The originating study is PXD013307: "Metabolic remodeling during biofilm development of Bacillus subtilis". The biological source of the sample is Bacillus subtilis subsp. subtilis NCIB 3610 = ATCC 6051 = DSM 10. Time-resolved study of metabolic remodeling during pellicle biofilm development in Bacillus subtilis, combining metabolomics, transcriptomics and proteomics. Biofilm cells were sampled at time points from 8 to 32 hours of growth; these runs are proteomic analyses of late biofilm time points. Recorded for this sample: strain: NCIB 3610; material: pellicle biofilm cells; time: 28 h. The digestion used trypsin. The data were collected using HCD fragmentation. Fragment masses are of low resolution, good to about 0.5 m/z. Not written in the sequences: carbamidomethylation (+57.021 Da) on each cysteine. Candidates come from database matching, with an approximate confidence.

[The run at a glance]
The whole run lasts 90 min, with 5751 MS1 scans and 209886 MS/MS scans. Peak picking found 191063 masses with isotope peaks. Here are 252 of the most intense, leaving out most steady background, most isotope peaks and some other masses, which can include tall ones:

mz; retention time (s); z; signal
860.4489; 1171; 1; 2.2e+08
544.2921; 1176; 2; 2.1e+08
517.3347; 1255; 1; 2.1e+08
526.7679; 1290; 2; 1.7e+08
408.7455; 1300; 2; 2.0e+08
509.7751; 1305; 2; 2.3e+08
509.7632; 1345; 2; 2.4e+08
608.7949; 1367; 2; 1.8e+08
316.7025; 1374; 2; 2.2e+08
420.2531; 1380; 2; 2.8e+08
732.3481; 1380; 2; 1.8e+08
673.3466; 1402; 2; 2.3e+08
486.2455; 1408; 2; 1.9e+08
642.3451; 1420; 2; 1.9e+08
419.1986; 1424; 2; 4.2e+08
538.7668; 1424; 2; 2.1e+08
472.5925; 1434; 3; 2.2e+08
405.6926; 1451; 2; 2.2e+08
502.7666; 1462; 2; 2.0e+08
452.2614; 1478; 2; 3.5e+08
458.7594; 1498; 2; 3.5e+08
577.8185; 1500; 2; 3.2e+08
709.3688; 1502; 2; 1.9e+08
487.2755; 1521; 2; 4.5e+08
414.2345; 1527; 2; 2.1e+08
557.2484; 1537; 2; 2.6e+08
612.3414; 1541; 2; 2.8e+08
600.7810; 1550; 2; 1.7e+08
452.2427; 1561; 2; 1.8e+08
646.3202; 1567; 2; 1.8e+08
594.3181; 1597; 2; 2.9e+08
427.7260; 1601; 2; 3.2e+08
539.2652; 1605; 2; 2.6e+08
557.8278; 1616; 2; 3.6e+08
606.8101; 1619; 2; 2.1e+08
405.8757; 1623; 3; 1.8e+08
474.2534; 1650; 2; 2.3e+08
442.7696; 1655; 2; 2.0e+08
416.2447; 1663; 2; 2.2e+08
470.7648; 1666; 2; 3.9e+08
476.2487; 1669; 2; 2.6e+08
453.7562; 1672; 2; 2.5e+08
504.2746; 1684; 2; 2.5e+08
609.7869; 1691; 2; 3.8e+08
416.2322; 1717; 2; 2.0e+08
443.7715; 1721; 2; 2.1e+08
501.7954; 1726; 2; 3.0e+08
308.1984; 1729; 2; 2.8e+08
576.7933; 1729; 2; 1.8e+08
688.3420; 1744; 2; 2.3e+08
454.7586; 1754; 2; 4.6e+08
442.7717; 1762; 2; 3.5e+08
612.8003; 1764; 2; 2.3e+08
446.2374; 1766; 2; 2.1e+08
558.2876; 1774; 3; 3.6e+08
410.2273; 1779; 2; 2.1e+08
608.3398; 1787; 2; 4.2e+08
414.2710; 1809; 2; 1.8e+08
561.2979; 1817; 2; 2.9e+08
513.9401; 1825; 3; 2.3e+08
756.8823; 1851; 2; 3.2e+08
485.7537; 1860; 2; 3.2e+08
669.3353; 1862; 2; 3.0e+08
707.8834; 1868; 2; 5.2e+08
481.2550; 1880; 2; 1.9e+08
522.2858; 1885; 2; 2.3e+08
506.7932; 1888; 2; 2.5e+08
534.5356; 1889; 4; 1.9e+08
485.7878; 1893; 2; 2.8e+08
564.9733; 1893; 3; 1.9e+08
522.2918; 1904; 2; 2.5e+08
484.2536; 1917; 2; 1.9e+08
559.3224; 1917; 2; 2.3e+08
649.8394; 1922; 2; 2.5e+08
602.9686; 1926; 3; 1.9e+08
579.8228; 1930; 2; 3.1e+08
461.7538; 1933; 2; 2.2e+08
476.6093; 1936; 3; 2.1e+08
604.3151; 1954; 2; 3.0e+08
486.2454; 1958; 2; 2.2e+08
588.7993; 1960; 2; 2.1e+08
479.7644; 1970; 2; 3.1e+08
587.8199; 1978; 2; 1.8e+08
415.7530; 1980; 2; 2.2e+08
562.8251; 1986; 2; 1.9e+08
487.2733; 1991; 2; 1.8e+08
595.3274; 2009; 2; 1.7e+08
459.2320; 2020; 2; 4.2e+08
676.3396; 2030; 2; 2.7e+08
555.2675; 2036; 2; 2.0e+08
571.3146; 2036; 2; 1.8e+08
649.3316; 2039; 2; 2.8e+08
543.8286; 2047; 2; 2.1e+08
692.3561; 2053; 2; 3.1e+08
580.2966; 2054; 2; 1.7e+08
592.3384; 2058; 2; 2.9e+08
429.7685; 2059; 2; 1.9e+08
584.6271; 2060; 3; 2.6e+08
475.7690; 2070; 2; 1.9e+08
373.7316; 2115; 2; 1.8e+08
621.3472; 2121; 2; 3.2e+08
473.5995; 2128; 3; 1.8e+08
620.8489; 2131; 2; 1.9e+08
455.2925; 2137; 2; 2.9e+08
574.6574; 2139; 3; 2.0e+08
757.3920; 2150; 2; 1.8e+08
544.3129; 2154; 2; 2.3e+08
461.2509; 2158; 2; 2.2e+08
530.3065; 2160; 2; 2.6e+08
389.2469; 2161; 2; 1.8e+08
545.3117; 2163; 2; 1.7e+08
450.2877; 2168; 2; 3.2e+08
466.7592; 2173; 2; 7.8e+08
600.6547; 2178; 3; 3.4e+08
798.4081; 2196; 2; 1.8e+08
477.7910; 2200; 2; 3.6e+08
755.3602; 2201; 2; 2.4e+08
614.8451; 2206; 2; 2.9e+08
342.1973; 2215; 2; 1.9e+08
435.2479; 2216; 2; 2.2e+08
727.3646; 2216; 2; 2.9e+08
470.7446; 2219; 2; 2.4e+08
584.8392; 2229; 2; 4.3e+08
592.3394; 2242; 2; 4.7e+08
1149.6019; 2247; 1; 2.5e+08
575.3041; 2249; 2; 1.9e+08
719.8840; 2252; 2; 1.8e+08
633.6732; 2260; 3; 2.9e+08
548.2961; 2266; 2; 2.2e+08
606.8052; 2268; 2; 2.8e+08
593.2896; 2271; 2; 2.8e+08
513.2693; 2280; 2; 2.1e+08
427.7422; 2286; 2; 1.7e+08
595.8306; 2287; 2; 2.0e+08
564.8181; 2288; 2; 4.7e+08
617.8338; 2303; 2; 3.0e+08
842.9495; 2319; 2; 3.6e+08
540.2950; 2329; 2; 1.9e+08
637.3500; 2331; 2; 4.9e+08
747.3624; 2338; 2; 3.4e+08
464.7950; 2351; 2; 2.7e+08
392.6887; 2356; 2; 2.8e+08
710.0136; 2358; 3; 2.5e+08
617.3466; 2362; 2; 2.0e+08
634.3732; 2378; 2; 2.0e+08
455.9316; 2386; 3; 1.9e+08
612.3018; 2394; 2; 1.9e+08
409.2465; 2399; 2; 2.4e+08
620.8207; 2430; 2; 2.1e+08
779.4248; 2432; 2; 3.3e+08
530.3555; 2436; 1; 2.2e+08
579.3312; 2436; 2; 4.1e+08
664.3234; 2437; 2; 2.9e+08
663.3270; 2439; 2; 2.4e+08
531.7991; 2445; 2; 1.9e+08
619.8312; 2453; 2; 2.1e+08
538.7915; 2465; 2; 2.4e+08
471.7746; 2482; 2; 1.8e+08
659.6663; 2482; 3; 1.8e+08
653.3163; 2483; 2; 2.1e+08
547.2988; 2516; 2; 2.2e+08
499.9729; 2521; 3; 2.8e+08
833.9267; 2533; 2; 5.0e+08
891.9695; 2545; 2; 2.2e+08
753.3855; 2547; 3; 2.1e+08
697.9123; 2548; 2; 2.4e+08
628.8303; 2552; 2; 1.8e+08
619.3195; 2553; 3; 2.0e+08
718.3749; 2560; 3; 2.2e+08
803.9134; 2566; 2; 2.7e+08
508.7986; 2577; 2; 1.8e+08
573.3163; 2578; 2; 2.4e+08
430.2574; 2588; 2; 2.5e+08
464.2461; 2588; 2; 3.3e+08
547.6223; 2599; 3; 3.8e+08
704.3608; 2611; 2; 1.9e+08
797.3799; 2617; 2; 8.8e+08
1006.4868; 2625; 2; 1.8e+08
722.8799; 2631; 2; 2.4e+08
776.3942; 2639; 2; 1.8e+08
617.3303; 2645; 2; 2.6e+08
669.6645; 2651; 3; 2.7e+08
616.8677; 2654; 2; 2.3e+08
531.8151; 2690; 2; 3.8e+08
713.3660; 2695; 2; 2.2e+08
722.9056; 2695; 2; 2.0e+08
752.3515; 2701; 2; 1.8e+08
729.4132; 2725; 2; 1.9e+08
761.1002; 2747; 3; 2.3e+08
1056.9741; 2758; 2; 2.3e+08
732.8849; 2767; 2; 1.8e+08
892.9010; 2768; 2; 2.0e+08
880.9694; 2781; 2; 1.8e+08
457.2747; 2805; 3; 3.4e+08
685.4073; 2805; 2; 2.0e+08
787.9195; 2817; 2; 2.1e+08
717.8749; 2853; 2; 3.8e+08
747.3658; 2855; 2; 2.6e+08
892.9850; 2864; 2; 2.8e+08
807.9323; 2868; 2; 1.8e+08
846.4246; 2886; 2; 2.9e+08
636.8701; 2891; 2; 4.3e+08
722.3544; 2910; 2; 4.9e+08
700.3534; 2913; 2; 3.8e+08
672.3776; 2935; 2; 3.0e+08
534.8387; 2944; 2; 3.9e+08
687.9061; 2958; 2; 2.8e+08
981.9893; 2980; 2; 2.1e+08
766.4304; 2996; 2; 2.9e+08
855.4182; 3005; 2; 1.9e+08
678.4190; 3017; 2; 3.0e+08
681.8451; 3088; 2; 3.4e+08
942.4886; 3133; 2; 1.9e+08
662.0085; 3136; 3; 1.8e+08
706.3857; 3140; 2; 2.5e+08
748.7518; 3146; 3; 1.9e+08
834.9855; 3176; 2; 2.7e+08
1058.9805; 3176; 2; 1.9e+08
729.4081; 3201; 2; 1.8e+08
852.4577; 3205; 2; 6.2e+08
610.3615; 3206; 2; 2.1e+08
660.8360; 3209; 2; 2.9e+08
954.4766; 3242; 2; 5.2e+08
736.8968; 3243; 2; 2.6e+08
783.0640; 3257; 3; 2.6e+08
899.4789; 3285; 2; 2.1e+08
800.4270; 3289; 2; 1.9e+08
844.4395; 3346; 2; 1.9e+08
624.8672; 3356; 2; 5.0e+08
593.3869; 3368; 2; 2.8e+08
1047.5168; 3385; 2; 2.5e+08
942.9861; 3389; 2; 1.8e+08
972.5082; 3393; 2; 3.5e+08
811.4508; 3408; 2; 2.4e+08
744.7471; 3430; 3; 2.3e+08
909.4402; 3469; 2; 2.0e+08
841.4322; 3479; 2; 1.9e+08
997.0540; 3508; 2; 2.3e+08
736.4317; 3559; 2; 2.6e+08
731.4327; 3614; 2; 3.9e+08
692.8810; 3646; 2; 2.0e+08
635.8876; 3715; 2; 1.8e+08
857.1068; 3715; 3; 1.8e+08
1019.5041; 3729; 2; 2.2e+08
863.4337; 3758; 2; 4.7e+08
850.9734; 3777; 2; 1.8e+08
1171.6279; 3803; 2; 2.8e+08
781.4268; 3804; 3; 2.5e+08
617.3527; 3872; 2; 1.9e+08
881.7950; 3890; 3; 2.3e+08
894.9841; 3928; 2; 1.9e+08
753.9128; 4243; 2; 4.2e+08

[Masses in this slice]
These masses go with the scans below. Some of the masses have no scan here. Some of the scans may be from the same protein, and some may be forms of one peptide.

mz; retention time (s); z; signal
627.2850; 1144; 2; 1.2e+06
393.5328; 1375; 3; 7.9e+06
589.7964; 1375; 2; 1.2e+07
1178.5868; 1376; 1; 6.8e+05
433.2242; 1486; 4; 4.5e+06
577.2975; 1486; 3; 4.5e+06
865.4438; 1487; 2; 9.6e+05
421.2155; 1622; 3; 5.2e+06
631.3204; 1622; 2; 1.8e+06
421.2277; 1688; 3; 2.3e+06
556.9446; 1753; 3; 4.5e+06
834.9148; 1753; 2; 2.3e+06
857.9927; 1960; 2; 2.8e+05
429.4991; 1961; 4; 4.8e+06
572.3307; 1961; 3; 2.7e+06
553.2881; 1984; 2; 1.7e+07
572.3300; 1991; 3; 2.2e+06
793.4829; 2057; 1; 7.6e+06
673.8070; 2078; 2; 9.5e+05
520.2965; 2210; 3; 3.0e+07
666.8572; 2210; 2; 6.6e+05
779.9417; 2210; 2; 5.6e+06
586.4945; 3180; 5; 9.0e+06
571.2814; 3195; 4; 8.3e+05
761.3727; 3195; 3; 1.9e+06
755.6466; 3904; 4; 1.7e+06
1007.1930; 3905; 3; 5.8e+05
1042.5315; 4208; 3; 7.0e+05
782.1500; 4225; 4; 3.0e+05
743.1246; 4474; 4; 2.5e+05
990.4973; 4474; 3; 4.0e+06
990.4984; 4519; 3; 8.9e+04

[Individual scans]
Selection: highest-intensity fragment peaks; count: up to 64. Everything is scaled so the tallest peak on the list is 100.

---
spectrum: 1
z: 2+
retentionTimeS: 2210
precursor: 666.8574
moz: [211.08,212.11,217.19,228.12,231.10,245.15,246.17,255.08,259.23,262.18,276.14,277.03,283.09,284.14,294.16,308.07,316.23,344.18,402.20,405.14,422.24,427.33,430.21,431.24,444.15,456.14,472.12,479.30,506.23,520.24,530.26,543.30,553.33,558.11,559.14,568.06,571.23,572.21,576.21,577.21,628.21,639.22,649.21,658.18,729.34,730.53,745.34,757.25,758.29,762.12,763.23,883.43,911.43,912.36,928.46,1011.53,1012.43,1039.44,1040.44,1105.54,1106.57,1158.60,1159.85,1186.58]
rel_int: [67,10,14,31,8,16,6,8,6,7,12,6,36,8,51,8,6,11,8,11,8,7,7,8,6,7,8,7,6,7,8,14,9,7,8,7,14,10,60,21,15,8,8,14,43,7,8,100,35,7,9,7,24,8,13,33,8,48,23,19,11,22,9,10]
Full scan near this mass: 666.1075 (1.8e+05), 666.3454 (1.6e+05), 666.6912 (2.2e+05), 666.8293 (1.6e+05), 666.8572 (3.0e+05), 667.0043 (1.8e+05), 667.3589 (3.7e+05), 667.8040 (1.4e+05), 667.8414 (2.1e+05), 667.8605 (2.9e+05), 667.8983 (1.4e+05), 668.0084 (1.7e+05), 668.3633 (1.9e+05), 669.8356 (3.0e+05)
Peak assignments: 211.08 is b2-17; 228.12 is b2; 276.14 is y2-18; 294.16 is y2; 308.07 is b3-17; 344.18 is y6-18^2; 405.14 is y3-17; 422.24 is y3; 431.24 is y8^2; 444.15 is a4; 472.12 is b4; 479.30 is y4; 543.30 is a5; 553.33 is b5-18 or y10^2; 558.11 is y5-18; 559.14 is y5-17; 571.23 is b5; 576.21 is y5; 577.21 is y5+i; 628.21 is b6; 745.34 is y7-17; 757.25 is b7; 758.29 is b7+i; 762.12 is y7; 883.43 is a9; 911.43 is b9; 912.36 is b9+i; 1039.44 is b10; 1040.44 is b10+i; 1105.54 is y10; 1106.57 is y10+i; 1186.58 is b11
Proposed peptide: ARPFVGEPGQFK, 0.99

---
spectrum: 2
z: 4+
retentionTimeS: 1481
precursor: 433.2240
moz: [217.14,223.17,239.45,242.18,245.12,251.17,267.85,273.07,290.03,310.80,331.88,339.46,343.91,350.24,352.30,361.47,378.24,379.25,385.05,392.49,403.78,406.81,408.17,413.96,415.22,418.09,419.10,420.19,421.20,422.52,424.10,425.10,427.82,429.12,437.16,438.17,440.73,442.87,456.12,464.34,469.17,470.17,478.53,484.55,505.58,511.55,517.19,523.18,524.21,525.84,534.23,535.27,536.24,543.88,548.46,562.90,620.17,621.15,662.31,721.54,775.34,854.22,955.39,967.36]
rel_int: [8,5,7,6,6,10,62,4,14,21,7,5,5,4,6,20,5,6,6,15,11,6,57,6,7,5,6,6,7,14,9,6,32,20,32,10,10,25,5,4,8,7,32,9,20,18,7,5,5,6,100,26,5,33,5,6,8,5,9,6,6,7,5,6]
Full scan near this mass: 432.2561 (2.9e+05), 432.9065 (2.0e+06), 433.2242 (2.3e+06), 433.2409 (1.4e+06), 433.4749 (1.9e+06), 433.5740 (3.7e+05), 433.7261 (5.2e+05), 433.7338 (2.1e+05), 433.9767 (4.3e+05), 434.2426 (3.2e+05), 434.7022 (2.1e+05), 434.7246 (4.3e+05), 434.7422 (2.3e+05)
Peak assignments: 267.85 is y4^2; 273.07 is y2-17; 290.03 is y2; 361.47 is b6^2; 424.10 is y7^2; 437.16 is y3; 438.17 is y3+i; 442.87 is b7^2; 469.17 is b4; 478.53 is b8^2; 511.55 is y12^3; 517.19 is y4-17; 534.23 is y4; 535.27 is y4+i; 543.88 is y13^3; 562.90 is y9^2; 662.31 is y5; 775.34 is y6; 955.39 is b8
Proposed peptide: TPNRHDYALKPFDR, 0.99

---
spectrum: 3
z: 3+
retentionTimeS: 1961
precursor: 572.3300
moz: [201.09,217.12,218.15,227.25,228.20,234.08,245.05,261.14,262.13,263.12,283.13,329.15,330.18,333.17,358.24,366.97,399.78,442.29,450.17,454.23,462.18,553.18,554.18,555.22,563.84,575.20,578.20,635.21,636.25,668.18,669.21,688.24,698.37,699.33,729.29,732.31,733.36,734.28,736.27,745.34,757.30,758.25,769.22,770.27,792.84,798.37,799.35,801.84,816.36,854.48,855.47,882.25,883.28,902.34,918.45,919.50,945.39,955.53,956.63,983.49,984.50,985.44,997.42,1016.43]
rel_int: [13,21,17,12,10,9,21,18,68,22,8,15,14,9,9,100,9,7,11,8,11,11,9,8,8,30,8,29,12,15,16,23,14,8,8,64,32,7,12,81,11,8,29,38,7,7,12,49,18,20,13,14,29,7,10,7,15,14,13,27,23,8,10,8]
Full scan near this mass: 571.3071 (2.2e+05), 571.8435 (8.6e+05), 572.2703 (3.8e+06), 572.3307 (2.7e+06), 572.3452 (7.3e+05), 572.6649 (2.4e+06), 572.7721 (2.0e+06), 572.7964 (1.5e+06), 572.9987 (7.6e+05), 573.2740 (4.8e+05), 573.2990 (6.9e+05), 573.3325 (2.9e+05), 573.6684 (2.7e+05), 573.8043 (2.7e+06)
Peak assignments: 227.25 is b2; 366.97 is y6^2; 450.17 is y3; 454.23 is b4; 578.20 is y4; 635.21 is y5; 636.25 is y5+i; 698.37 is b6; 699.33 is b6+i; 732.31 is y6; 733.36 is y6+i; 745.34 is y13^2; 801.84 is y14^2; 854.48 is b8; 855.47 is b8+i; 918.45 is y8; 919.50 is y8+i; 983.49 is b9
Proposed peptide: IIARPFVGEPGQFKR, 0.99

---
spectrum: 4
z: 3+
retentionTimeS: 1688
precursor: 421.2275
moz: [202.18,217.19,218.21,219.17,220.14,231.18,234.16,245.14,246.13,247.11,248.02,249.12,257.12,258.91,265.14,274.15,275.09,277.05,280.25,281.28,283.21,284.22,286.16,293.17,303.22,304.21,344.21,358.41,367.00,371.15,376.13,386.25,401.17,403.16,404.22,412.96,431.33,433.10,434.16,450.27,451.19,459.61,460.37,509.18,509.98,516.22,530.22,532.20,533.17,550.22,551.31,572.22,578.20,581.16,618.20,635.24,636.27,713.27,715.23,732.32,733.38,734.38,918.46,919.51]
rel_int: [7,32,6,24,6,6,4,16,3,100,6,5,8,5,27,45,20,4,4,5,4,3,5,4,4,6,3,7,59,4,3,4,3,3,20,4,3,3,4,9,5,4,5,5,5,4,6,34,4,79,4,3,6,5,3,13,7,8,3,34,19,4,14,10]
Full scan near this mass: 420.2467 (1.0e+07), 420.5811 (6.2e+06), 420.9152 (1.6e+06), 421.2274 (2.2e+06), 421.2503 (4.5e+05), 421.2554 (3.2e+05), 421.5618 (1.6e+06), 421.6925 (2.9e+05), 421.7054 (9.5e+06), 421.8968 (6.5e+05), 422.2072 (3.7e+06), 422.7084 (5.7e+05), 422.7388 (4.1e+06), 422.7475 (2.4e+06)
Compared with scan 3, this peptide measures about 453.31 Da lighter. The peaks in common include that scan's y3, y5, y6, y6^2 and y8. Shifted by that mass: scan 3's b6 to 245.14 (b2 here), b8 to 401.17 (b4 here), b9 to 530.22 (b5 here).
Peak assignments: 217.19 is a2; 245.14 is b2; 257.12 is b5-18^2 or b5-17^2; 286.16 is y2-17; 303.22 is y2; 344.21 is b3; 367.00 is y6^2; 401.17 is b4; 431.33 is y7^2; 450.27 is y3; 530.22 is b5; 635.24 is y5; 636.27 is y5+i; 732.32 is y6; 733.38 is y6+i; 918.46 is y8
Proposed peptide: PFVGEPGQFKR, 0.99

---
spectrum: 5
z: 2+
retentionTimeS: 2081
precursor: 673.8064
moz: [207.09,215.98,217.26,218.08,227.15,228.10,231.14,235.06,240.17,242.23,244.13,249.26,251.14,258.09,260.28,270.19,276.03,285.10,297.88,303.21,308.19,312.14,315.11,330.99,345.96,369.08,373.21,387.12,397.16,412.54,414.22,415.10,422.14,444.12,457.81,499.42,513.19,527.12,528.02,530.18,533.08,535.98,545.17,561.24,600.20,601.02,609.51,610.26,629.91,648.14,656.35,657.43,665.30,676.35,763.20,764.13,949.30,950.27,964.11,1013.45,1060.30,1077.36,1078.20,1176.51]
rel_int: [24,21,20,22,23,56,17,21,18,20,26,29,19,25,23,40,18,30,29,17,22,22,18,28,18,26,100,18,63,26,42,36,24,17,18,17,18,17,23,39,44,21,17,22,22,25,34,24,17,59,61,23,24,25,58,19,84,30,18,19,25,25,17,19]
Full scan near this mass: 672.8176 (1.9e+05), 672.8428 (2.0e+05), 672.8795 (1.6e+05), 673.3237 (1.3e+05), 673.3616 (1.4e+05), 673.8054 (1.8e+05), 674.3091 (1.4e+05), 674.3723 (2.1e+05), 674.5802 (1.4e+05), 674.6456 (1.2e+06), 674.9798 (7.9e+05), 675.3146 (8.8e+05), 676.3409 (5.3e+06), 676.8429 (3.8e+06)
Peak assignments: 242.23 is a3; 258.09 is y2-18; 270.19 is b3; 276.03 is y2; 373.21 is y3; 533.08 is y4; 648.14 is y5; 763.20 is y6; 764.13 is y6+i; 949.30 is y7; 950.27 is y7+i; 1060.30 is y8-17; 1077.36 is y8; 1078.20 is y8+i; 1176.51 is y9
Proposed peptide: GLVQWDDCPEK, 0.99

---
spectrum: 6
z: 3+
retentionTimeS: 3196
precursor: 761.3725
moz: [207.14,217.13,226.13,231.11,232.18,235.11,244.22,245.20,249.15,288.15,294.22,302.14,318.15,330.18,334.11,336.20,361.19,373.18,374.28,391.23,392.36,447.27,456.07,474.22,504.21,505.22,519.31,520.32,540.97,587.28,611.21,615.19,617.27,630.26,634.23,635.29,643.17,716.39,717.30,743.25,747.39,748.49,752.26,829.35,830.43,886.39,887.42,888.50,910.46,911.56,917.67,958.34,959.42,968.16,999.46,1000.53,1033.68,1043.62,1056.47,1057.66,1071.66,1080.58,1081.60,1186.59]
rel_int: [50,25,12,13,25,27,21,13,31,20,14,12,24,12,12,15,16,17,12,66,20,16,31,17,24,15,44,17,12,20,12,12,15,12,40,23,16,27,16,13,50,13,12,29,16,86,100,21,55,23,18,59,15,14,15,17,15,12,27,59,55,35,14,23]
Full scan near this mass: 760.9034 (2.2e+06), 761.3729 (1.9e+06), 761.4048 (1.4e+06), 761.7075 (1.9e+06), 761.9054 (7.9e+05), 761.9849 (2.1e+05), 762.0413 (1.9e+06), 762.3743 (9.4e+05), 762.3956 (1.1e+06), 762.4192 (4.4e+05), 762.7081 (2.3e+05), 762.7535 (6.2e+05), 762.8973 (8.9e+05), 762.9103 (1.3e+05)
Peak assignments: 217.13 is b2; 294.22 is y2; 330.18 is b3-18; 361.19 is y9^3; 373.18 is y3-18; 391.23 is y3; 392.36 is y3+i; 519.31 is y4; 520.32 is y4+i; 540.97 is y9^2; 615.19 is a6; 617.27 is y5-17; 630.26 is b11^2; 634.23 is y5; 643.17 is b6; 747.39 is y6; 748.49 is y6+i; 829.35 is b7; 830.43 is b7+i; 910.46 is y7; 911.56 is y7+i; 917.67 is y15^2; 958.34 is b8; 959.42 is b8+i; 968.16 is y16^2; 1033.68 is y17^2; 1080.58 is y9; 1081.60 is y9+i
Proposed peptide: DTMTGHWEIMGLYIDKPFK, 0.99

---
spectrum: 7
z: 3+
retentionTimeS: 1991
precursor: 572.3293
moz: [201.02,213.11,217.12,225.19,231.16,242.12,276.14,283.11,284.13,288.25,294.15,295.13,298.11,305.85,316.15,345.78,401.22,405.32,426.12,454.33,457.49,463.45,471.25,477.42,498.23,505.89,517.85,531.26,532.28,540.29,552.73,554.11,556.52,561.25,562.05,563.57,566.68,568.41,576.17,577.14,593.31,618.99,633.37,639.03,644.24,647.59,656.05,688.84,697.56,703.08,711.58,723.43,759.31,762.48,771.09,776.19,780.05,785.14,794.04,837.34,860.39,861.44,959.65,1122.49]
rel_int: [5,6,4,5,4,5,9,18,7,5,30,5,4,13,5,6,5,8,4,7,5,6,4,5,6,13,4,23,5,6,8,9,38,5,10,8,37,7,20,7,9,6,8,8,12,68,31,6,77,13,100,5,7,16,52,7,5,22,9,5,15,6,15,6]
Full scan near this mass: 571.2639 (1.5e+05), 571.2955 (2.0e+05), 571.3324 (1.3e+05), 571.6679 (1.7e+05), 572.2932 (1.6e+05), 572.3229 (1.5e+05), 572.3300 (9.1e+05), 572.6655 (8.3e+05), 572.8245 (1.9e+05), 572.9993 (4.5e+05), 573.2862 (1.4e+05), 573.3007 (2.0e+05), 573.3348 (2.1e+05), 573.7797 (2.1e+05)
Relative to scan 1, this peptide measures about 382.27 Da heavier. The peaks in common include scan 1's y2, y5 and y7.
Peak assignments: 242.12 is a2; 276.14 is y2-18; 294.15 is y2; 305.85 is b5^2; 405.32 is y3-17; 454.33 is b4; 477.42 is b8^2; 505.89 is b9^2; 566.68 is precursor-18^3; 576.17 is y5; 577.14 is y5+i; 593.31 is b5-17; 618.99 is b11^2; 647.59 is b12^2; 711.58 is b13^2; 723.43 is y13^2; 762.48 is y7; 771.09 is y14-18^2; 780.05 is y14^2; 785.14 is b14^2
Proposed peptide: RIIARPFVGEPGQFK, 0.99

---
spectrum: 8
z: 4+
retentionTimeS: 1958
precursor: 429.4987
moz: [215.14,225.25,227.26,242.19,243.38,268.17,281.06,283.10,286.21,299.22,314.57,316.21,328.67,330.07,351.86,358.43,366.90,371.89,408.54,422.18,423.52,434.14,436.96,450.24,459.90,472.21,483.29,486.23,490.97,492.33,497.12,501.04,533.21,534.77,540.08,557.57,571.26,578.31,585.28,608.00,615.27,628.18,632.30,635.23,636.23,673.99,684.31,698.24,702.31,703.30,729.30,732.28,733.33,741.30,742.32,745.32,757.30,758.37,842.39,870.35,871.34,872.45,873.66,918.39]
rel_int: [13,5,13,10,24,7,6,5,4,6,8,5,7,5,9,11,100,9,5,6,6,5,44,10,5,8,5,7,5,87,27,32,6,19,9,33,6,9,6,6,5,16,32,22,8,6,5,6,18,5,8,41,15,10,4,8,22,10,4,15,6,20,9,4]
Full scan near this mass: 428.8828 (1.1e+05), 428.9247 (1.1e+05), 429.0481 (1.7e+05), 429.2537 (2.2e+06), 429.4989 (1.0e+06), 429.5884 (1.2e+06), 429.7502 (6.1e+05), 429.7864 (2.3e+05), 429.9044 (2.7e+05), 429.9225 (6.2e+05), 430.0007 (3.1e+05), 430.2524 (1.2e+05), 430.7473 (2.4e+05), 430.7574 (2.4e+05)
The same neutral mass as scan 3, in a different charge state and at about the same time. Shared peaks include scan 3's b2, y3, y4, y5, y6, y6^2, y8 and y13^2.
Peak assignments: 227.26 is b2; 366.90 is y6^2; 450.24 is y3; 459.90 is y8^2; 492.33 is b9^2; 497.12 is y13^3; 534.77 is y14^3; 578.31 is y4; 635.23 is y5; 636.23 is y5+i; 732.28 is y6; 733.33 is y6+i; 745.32 is y13^2; 918.39 is y8
Proposed peptide: IIARPFVGEPGQFKR, 0.99

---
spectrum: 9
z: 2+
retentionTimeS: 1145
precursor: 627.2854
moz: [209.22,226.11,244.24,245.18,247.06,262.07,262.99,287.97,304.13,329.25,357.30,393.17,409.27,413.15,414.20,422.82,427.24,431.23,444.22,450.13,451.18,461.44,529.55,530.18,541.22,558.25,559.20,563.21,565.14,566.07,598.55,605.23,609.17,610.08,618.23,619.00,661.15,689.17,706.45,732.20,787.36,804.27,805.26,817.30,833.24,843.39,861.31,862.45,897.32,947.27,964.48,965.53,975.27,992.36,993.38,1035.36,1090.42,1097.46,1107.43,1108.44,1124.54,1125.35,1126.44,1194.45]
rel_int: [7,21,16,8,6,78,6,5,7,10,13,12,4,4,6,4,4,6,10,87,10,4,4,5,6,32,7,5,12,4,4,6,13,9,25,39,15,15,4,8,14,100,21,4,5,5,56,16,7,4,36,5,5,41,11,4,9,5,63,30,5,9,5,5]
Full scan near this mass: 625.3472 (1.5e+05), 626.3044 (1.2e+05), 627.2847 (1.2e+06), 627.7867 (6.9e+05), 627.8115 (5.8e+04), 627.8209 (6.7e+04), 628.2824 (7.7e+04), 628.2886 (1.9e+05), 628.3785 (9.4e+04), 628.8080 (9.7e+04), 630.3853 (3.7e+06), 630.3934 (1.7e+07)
Peak assignments: 262.07 is y2; 329.25 is a3; 357.30 is b3; 393.17 is y3; 427.24 is b4-17; 444.22 is b4; 450.13 is y4; 451.18 is y4+i; 541.22 is b5-17; 558.25 is b5; 559.20 is b5+i; 565.14 is y5; 566.07 is y5+i; 618.23 is precursor-18^2; 689.17 is b6; 787.36 is b7-17; 804.27 is b7; 805.26 is b7+i; 843.39 is b8-18; 861.31 is b8; 862.45 is b8+i; 897.32 is y8; 975.27 is b9-17; 992.36 is b9; 993.38 is b9+i; 1090.42 is b10-17; 1097.46 is y10; 1107.43 is b10; 1108.44 is b10+i
Proposed peptide: RTVSNMDGMDK, 0.99

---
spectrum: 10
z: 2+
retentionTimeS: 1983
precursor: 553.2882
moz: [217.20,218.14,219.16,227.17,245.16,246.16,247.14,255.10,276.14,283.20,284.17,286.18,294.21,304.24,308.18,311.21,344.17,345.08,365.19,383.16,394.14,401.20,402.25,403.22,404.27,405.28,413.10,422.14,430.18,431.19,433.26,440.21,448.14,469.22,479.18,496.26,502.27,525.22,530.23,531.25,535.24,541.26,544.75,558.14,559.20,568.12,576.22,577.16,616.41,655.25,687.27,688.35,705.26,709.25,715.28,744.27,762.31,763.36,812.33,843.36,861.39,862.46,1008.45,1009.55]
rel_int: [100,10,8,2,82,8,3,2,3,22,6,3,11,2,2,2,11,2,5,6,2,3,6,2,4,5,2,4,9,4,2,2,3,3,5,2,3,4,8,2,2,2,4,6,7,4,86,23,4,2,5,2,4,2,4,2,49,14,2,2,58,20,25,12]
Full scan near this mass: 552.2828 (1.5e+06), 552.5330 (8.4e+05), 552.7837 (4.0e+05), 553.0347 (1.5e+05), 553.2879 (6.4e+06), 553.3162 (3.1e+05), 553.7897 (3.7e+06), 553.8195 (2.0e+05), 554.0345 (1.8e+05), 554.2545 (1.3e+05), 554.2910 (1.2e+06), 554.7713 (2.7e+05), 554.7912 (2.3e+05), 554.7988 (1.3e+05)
Compared with scan 4, this peptide measures about 156.10 Da lighter. Recurring here: that scan's b2, b3, b4 and b5. Moved by the same mass: that scan's y3 to 294.21 (y2 here), y5 to 479.18 (y4 here), y6 to 576.22 (y5 here), y8 to 762.31 (y7 here).
Peak assignments: 217.20 is a2; 245.16 is b2; 276.14 is y2-18; 294.21 is y2; 344.17 is b3; 383.16 is b4-18; 401.20 is b4; 404.27 is y3-18; 479.18 is y4; 502.27 is a5; 530.23 is b5; 531.25 is b5+i; 559.20 is y5-17; 576.22 is y5; 577.16 is y5+i; 687.27 is y6-18; 705.26 is y6; 762.31 is y7; 763.36 is y7+i; 812.33 is b8; 843.36 is y8-18; 861.39 is y8; 862.46 is y8+i; 1008.45 is y9; 1009.55 is y9+i
Proposed peptide: PFVGEPGQFK, 0.99

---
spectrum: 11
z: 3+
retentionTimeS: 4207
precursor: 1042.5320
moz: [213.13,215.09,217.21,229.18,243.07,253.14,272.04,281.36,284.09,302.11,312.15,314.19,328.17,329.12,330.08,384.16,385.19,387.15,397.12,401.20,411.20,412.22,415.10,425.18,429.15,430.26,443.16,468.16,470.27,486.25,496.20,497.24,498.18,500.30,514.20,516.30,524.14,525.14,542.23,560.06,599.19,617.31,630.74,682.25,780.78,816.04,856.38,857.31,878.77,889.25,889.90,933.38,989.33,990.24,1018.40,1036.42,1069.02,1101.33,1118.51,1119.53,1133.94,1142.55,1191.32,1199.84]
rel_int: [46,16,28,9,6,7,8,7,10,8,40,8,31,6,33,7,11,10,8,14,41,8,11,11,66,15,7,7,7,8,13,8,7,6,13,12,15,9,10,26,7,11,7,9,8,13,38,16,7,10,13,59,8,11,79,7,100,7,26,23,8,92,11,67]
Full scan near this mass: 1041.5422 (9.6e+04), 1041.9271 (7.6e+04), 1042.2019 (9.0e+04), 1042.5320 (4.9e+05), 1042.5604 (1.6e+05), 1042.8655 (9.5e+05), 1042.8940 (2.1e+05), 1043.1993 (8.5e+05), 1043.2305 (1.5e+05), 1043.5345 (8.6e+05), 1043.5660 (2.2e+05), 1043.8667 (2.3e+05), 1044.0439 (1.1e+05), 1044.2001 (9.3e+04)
Peak assignments: 213.13 is b2; 215.09 is b4^2; 314.19 is y2-17; 328.17 is b3; 401.20 is a4; 411.20 is b4-18; 412.22 is b4-18+i; 429.15 is b4; 430.26 is b4+i; 468.16 is y3; 486.25 is y8^2; 542.23 is b5; 599.19 is b6; 617.31 is y10^2; 816.04 is y14^2; 856.38 is y7; 857.31 is y7+i; 889.90 is y15^2; 933.38 is y16^2 or y25^3; 989.33 is y17^2; 1018.40 is y18^2; 1036.42 is precursor-18^3; 1069.02 is y19^2 or b20-18^2; 1118.51 is y9; 1142.55 is y20^2; 1199.84 is y21^2
Proposed peptide: VIDTLGEDFTGLSFANLVDFDALFGHRR, 0.99

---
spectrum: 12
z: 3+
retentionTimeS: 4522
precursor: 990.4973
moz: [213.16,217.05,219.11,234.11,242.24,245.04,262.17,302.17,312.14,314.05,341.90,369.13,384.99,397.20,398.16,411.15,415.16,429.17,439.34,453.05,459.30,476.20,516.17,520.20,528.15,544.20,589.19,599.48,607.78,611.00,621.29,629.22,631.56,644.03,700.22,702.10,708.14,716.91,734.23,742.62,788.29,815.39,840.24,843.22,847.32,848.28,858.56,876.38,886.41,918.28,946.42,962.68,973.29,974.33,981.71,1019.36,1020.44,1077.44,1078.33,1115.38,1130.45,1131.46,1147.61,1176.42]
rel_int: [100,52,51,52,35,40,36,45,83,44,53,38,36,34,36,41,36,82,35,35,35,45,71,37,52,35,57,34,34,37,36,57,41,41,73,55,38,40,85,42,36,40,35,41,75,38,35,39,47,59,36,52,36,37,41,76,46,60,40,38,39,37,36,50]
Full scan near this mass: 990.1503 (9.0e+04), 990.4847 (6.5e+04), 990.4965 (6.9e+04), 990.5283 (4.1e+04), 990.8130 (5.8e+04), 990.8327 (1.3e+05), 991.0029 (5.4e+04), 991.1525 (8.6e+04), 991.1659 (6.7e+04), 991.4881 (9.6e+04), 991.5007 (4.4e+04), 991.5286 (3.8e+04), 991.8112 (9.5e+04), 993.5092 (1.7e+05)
Against scan 11, the neutral mass is about 156.10 Da lighter. Recurring here: that scan's b2 and b4. Moved by the same mass: scan 11's y3 to 312.14 (y2 here), y7 to 700.22 (y6 here).
Peak assignments: 213.16 is b2; 312.14 is y2; 369.13 is y3; 429.17 is b4; 516.17 is y4; 629.22 is y5; 700.22 is y6; 815.39 is y7; 843.22 is b8; 1077.44 is y9; 1078.33 is y9+i; 1176.42 is y10
Proposed peptide: VIDTLGEDFTGLSFANLVDFDALFGHR, 0.99

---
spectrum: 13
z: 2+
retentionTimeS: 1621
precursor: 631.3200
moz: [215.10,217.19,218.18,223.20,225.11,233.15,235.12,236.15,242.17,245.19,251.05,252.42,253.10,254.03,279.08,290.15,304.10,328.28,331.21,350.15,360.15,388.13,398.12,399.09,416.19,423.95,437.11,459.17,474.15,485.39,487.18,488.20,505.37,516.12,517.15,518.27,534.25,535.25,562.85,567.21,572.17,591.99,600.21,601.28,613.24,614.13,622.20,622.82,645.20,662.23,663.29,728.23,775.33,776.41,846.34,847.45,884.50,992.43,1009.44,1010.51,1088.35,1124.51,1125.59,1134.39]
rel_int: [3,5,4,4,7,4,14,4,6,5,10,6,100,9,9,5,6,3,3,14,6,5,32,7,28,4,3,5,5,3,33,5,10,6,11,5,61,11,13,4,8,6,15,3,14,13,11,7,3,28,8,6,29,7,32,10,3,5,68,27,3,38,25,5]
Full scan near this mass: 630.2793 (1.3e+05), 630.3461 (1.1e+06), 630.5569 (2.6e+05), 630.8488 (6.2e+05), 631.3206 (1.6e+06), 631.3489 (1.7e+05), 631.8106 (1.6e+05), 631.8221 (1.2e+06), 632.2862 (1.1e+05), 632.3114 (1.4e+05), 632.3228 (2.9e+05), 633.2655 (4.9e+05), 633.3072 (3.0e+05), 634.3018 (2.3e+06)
Compared with scan 2, this peptide measures about 468.24 Da lighter. Shared peaks include that scan's y2, y3, y4, y5, y6 and y9^2. Shifted by that mass: that scan's b8 to 487.18 (b4 here).
Peak assignments: 225.11 is a2; 235.12 is b2-18; 253.10 is b2; 290.15 is y2; 398.12 is b3-18; 399.09 is b3-18+i; 416.19 is b3; 437.11 is y3; 459.17 is a4; 487.18 is b4; 488.20 is b4+i; 505.37 is y8^2; 516.12 is y4-18; 517.15 is y4-17; 534.25 is y4; 535.25 is y4+i; 562.85 is y9^2; 572.17 is a5; 600.21 is b5; 601.28 is b5+i; 622.20 is precursor-18^2; 645.20 is y5-17; 662.23 is y5; 663.29 is y5+i; 728.23 is b6; 775.33 is y6; 776.41 is y6+i; 846.34 is y7; 847.45 is y7+i; 992.43 is y8-17; 1009.44 is y8; 1010.51 is y8+i; 1124.51 is y9; 1125.59 is y9+i
Proposed peptide: HDYALKPFDR, 0.99

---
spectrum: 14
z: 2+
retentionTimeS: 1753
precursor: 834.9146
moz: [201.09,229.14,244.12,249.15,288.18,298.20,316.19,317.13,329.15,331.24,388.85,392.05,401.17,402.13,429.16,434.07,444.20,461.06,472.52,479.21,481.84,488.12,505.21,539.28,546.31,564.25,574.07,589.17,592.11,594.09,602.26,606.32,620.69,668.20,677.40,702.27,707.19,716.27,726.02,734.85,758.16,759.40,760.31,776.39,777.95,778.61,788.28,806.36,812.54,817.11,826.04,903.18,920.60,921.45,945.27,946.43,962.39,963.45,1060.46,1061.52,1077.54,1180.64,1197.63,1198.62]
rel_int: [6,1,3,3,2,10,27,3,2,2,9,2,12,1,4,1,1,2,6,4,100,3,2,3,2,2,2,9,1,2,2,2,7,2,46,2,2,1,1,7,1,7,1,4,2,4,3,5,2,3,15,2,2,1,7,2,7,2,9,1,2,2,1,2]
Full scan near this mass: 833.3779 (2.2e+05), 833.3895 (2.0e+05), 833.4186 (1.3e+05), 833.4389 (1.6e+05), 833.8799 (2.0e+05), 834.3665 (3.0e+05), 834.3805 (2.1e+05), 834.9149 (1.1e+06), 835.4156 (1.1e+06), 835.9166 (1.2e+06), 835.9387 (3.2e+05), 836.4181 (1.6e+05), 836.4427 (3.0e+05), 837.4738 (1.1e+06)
Peak assignments: 201.09 is b2; 298.20 is b3-18; 316.19 is b3; 388.85 is y7^2; 401.17 is a4 or y3-17; 429.16 is b4; 481.84 is y9^2; 488.12 is y4-17; 539.28 is y10^2; 589.17 is y5-17; 606.32 is y5; 620.69 is y11^2; 677.40 is y12^2; 707.19 is b6; 734.85 is y13^2; 759.40 is y7-17; 760.31 is y7-17+i; 776.39 is y7; 826.04 is precursor-18^2; 962.39 is y9; 963.45 is y9+i; 1060.46 is y10-17; 1061.52 is y10-17+i
Proposed peptide: ISDIYDGEGITSSRR, 0.99

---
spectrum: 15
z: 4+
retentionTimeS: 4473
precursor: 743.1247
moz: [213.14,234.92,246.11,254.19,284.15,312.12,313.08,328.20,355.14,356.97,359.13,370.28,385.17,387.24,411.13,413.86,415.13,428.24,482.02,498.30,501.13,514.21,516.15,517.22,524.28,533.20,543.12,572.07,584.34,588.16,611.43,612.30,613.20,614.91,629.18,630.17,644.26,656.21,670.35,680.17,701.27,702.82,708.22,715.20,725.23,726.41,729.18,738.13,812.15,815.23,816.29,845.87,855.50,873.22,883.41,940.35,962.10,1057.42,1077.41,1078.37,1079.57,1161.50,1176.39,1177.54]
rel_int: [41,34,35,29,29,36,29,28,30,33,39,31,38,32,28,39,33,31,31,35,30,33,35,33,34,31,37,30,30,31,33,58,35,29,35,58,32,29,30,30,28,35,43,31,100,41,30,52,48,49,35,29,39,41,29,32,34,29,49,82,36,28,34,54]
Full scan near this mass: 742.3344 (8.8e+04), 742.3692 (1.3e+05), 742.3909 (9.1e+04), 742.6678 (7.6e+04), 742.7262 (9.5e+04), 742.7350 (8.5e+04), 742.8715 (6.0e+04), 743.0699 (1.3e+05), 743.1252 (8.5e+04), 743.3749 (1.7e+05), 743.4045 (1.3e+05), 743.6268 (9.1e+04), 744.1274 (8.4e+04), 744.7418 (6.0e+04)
The same neutral mass as scan 12, at another charge. Recurring here: that scan's b2, y2, y4, y5, y7, y9 and y10.
Peak assignments: 213.14 is b2; 312.12 is y2; 328.20 is b3; 411.13 is b4-18; 516.15 is y4; 629.18 is y5; 729.18 is y13-18^2 or y13-17^2; 738.13 is y13^2; 815.23 is y7; 845.87 is y15-18^2; 940.35 is y17^2; 1077.41 is y9; 1078.37 is b20^2; 1176.39 is y10
Proposed peptide: VIDTLGEDFTGLSFANLVDFDALFGHR, 0.90

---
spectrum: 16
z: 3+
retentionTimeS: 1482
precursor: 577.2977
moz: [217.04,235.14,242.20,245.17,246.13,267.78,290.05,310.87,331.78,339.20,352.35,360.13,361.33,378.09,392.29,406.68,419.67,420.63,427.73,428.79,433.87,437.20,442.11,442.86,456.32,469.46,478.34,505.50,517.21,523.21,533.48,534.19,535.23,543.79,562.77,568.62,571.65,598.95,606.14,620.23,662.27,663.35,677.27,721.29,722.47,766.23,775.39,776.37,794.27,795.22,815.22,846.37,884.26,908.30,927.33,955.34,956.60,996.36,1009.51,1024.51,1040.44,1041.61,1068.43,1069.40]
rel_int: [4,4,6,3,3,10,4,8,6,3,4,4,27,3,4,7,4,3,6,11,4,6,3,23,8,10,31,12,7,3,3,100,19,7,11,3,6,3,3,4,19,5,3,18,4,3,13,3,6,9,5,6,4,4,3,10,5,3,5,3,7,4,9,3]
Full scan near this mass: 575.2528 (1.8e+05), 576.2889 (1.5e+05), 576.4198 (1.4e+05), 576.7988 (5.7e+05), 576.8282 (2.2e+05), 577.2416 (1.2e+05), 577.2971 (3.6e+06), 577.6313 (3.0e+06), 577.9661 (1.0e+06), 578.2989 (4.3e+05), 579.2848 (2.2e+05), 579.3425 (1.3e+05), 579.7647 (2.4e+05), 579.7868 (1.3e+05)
The same neutral mass as scan 2, in a different charge state and at about the same time. Recurring here: scan 2's b8^2, y2, y3, y4, y4^2, y5, y6 and y9^2.
Peak assignments: 267.78 is y4^2; 290.05 is y2; 361.33 is b6^2; 437.20 is y3; 442.86 is b7^2; 469.46 is b8-18^2 or b8-17^2; 478.34 is b8^2; 505.50 is y8^2 or y12-18^3; 517.21 is y4-17; 534.19 is y4; 535.23 is y4+i; 562.77 is y9^2; 662.27 is y5; 663.35 is y5+i; 721.29 is b6; 722.47 is b6+i; 775.39 is y6; 776.37 is y6+i; 846.37 is y7; 884.26 is b7; 955.34 is b8; 1009.51 is y8; 1068.43 is b9; 1069.40 is b9+i
Proposed peptide: TPNRHDYALKPFDR, 0.99

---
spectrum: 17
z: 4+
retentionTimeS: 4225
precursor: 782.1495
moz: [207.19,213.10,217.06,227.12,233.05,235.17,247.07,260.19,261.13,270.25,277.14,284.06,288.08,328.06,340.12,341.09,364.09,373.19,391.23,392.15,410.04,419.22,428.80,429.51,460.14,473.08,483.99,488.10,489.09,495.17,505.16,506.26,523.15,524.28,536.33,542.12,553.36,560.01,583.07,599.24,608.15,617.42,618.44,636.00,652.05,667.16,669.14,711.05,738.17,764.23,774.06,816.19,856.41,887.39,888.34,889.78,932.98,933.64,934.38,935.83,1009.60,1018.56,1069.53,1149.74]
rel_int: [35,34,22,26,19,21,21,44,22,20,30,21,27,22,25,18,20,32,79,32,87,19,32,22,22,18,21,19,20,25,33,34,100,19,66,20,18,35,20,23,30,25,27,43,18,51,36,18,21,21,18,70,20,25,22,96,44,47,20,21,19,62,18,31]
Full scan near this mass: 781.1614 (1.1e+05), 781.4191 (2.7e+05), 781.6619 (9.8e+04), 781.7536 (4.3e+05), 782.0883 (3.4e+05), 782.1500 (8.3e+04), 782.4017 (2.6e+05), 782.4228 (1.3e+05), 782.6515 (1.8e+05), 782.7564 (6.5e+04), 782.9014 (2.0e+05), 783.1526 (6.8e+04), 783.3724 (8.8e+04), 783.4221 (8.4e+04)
The same neutral mass as scan 11, in a different charge state and at about the same time. Shared peaks include scan 11's b2, b3, b5, b6, y7, y10^2, y14^2 and y15^2.
Peak assignments: 213.10 is b2; 328.06 is b3; 428.80 is y7^2; 542.12 is b5; 560.01 is y9^2; 599.24 is b6; 617.42 is y10^2; 816.19 is y14^2; 856.41 is y7; 889.78 is y15^2; 932.98 is y16^2
Proposed peptide: VIDTLGEDFTGLSFANLVDFDALFGHRR, 0.90

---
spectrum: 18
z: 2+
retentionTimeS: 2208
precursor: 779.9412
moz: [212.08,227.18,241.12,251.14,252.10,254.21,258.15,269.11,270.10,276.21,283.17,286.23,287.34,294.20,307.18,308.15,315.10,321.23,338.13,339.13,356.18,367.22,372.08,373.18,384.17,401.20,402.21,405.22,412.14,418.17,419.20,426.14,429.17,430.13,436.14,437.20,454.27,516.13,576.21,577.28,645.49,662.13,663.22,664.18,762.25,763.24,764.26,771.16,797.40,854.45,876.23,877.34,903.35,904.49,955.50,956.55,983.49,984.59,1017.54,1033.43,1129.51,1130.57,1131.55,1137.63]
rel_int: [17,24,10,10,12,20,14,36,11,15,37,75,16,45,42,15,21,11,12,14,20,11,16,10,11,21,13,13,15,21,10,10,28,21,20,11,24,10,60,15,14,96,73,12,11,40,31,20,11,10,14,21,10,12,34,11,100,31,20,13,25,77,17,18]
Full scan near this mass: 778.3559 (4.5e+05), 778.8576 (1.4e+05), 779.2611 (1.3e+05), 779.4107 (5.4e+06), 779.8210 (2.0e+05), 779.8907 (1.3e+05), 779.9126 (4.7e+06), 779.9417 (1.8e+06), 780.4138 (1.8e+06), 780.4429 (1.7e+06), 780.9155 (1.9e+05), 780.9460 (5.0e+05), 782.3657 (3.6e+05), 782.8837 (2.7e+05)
Relative to scan 8, this peptide measures about 156.10 Da lighter. The peaks in common include scan 8's b2. Moved by the same mass: scan 8's y3 to 294.20 (y2 here), y6 to 576.21 (y5 here), y8 to 762.25 (y7 here).
Peak assignments: 227.18 is b2; 294.20 is y2; 405.22 is y3-17; 454.27 is b4; 576.21 is y5; 577.28 is y5+i; 762.25 is y7; 771.16 is precursor-18^2; 797.40 is b7; 854.45 is b8; 983.49 is b9; 984.59 is b9+i; 1137.63 is b11
Proposed peptide: IIARPFVGEPGQFK, 0.99

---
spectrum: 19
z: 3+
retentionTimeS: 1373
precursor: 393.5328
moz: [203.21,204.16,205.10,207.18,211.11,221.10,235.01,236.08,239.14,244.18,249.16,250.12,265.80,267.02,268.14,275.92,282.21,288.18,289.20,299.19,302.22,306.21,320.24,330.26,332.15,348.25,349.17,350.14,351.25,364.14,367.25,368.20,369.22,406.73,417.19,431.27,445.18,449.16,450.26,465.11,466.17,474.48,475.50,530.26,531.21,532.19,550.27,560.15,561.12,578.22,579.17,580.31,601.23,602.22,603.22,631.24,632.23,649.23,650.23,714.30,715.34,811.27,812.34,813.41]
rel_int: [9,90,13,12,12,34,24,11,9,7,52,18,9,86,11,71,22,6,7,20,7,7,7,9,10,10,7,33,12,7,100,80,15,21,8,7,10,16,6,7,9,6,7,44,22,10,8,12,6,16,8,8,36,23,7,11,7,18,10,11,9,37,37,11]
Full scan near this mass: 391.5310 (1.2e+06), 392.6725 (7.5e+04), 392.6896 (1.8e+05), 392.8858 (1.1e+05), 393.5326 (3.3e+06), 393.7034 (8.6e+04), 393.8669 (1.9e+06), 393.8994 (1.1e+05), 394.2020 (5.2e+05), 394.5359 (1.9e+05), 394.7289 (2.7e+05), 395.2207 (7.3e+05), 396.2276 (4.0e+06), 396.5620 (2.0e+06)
Peak assignments: 204.16 is y2; 265.80 is y4^2; 350.14 is b3-18 or y3-17; 367.25 is y3; 465.11 is b4; 530.26 is y4; 578.22 is b5; 579.17 is b5+i; 601.23 is y5; 631.24 is b6-18; 649.23 is b6; 714.30 is y6; 811.27 is y7
Proposed peptide: TEHPLAYYGK, 0.99

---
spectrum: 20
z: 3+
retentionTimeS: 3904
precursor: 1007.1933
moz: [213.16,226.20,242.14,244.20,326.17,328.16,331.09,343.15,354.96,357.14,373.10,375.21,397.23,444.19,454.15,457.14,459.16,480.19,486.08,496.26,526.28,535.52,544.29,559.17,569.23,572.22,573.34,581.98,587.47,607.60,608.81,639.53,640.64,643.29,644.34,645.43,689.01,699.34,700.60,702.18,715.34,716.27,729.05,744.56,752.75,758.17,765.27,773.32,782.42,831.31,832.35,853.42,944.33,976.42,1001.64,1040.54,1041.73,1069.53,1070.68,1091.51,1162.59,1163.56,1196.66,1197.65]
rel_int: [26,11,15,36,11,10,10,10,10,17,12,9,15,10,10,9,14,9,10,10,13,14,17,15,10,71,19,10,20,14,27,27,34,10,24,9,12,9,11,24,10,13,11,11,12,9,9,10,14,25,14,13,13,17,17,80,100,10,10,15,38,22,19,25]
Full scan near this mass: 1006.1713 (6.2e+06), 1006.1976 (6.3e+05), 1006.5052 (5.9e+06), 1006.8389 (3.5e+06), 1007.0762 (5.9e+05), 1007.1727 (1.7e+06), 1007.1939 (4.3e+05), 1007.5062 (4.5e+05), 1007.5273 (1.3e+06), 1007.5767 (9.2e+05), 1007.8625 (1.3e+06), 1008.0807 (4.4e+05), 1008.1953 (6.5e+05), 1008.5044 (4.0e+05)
Peak assignments: 226.20 is y2-18; 244.20 is y2; 328.16 is b3; 459.16 is b4; 535.52 is b10^2; 572.22 is b5; 573.34 is b5+i; 581.98 is y10^2; 587.47 is y5; 608.81 is b11^2; 644.34 is b12^2; 689.01 is y12^2; 715.34 is y6; 752.75 is y14^2; 782.42 is b7; 853.42 is b8; 976.42 is y8; 1069.53 is b10; 1070.68 is b21-18^2; 1091.51 is y9; 1162.59 is y10; 1163.56 is y10+i
Proposed peptide: KAQMLPLADTFADIGATIADNFQTNKPK, 0.99

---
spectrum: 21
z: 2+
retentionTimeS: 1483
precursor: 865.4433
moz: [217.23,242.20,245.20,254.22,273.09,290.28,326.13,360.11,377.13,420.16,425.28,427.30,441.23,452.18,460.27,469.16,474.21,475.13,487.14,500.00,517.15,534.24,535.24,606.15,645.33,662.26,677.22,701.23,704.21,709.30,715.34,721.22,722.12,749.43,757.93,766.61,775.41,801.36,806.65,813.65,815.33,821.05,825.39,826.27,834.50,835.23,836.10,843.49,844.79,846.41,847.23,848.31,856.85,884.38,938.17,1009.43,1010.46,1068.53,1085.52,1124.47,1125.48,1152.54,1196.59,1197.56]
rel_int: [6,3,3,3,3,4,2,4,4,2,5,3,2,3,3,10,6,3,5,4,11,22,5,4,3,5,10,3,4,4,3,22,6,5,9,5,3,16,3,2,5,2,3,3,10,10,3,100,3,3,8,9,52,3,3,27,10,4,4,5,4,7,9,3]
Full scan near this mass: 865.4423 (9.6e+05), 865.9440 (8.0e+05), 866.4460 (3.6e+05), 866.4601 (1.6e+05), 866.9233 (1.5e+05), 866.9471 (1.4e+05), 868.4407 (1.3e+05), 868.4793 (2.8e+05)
Same neutral mass as scan 16, in a different charge state and at about the same time. Shared peaks include that scan's b6, b7, b9, y4, y5, y6, y7 and y8.
Peak assignments: 273.09 is y2-17; 420.16 is y3-17; 441.23 is a4; 452.18 is b4-17; 469.16 is b4; 517.15 is y4-17; 534.24 is y4; 535.24 is y4+i; 606.15 is b5; 645.33 is y5-17; 662.26 is y5; 704.21 is b6-17; 709.30 is y11^2; 721.22 is b6; 722.12 is b6+i; 775.41 is y6; 846.41 is y7; 856.85 is precursor-18^2; 884.38 is b7; 1009.43 is y8; 1010.46 is y8+i; 1068.53 is b9; 1124.47 is y9; 1125.48 is y9+i; 1196.59 is b10; 1197.56 is b10+i
Proposed peptide: TPNRHDYALKPFDR, 0.99

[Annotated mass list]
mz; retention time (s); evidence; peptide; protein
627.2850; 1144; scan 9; RTVSNMDGMDK; drm
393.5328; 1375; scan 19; TEHPLAYYGK; drm
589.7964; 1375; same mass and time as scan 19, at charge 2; TEHPLAYYGK; drm
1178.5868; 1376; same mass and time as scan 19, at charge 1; TEHPLAYYGK; drm
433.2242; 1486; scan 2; TPNRHDYALKPFDR; drm
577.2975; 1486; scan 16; TPNRHDYALKPFDR; drm
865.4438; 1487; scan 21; TPNRHDYALKPFDR; drm
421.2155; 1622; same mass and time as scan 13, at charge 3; HDYALKPFDR; drm
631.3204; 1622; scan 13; HDYALKPFDR; drm
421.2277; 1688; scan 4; PFVGEPGQFKR; drm
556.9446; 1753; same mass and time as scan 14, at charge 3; ISDIYDGEGITSSRR; drm
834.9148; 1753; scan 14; ISDIYDGEGITSSRR; drm
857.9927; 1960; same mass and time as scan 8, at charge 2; IIARPFVGEPGQFKR; drm
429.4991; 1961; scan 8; IIARPFVGEPGQFKR; drm
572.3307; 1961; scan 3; IIARPFVGEPGQFKR; drm
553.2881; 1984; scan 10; PFVGEPGQFK; drm
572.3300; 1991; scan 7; RIIARPFVGEPGQFK; drm
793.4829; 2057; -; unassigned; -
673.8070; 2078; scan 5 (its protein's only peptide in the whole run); GLVQWDDCPEK; ydgG (rests on one peptide)
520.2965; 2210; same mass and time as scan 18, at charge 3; IIARPFVGEPGQFK; drm
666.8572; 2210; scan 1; ARPFVGEPGQFK; drm
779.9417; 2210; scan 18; IIARPFVGEPGQFK; drm
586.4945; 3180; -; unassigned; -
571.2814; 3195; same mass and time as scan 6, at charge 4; DTMTGHWEIMGLYIDKPFK; drm
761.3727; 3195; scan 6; DTMTGHWEIMGLYIDKPFK; drm
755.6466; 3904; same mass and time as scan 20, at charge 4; KAQMLPLADTFADIGATIADNFQTNKPK; drm
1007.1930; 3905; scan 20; KAQMLPLADTFADIGATIADNFQTNKPK; drm
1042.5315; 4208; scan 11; VIDTLGEDFTGLSFANLVDFDALFGHRR; drm
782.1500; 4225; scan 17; VIDTLGEDFTGLSFANLVDFDALFGHRR; drm
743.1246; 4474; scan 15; VIDTLGEDFTGLSFANLVDFDALFGHR; drm
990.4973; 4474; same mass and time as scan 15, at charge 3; VIDTLGEDFTGLSFANLVDFDALFGHR; drm
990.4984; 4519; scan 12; VIDTLGEDFTGLSFANLVDFDALFGHR; drm

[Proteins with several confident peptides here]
- Scans 1, 2, 3, 4, 6, 7, 8, 9, 10, 11, 12, 13, 14, 15, 16, 17, 18, 19, 20 and 21: 15 peptides of Phosphopentomutase (drm, P46353). These scans cover residues 68-77, 86-104, 195-224, 243-295 and 357-384 of its 394 residues.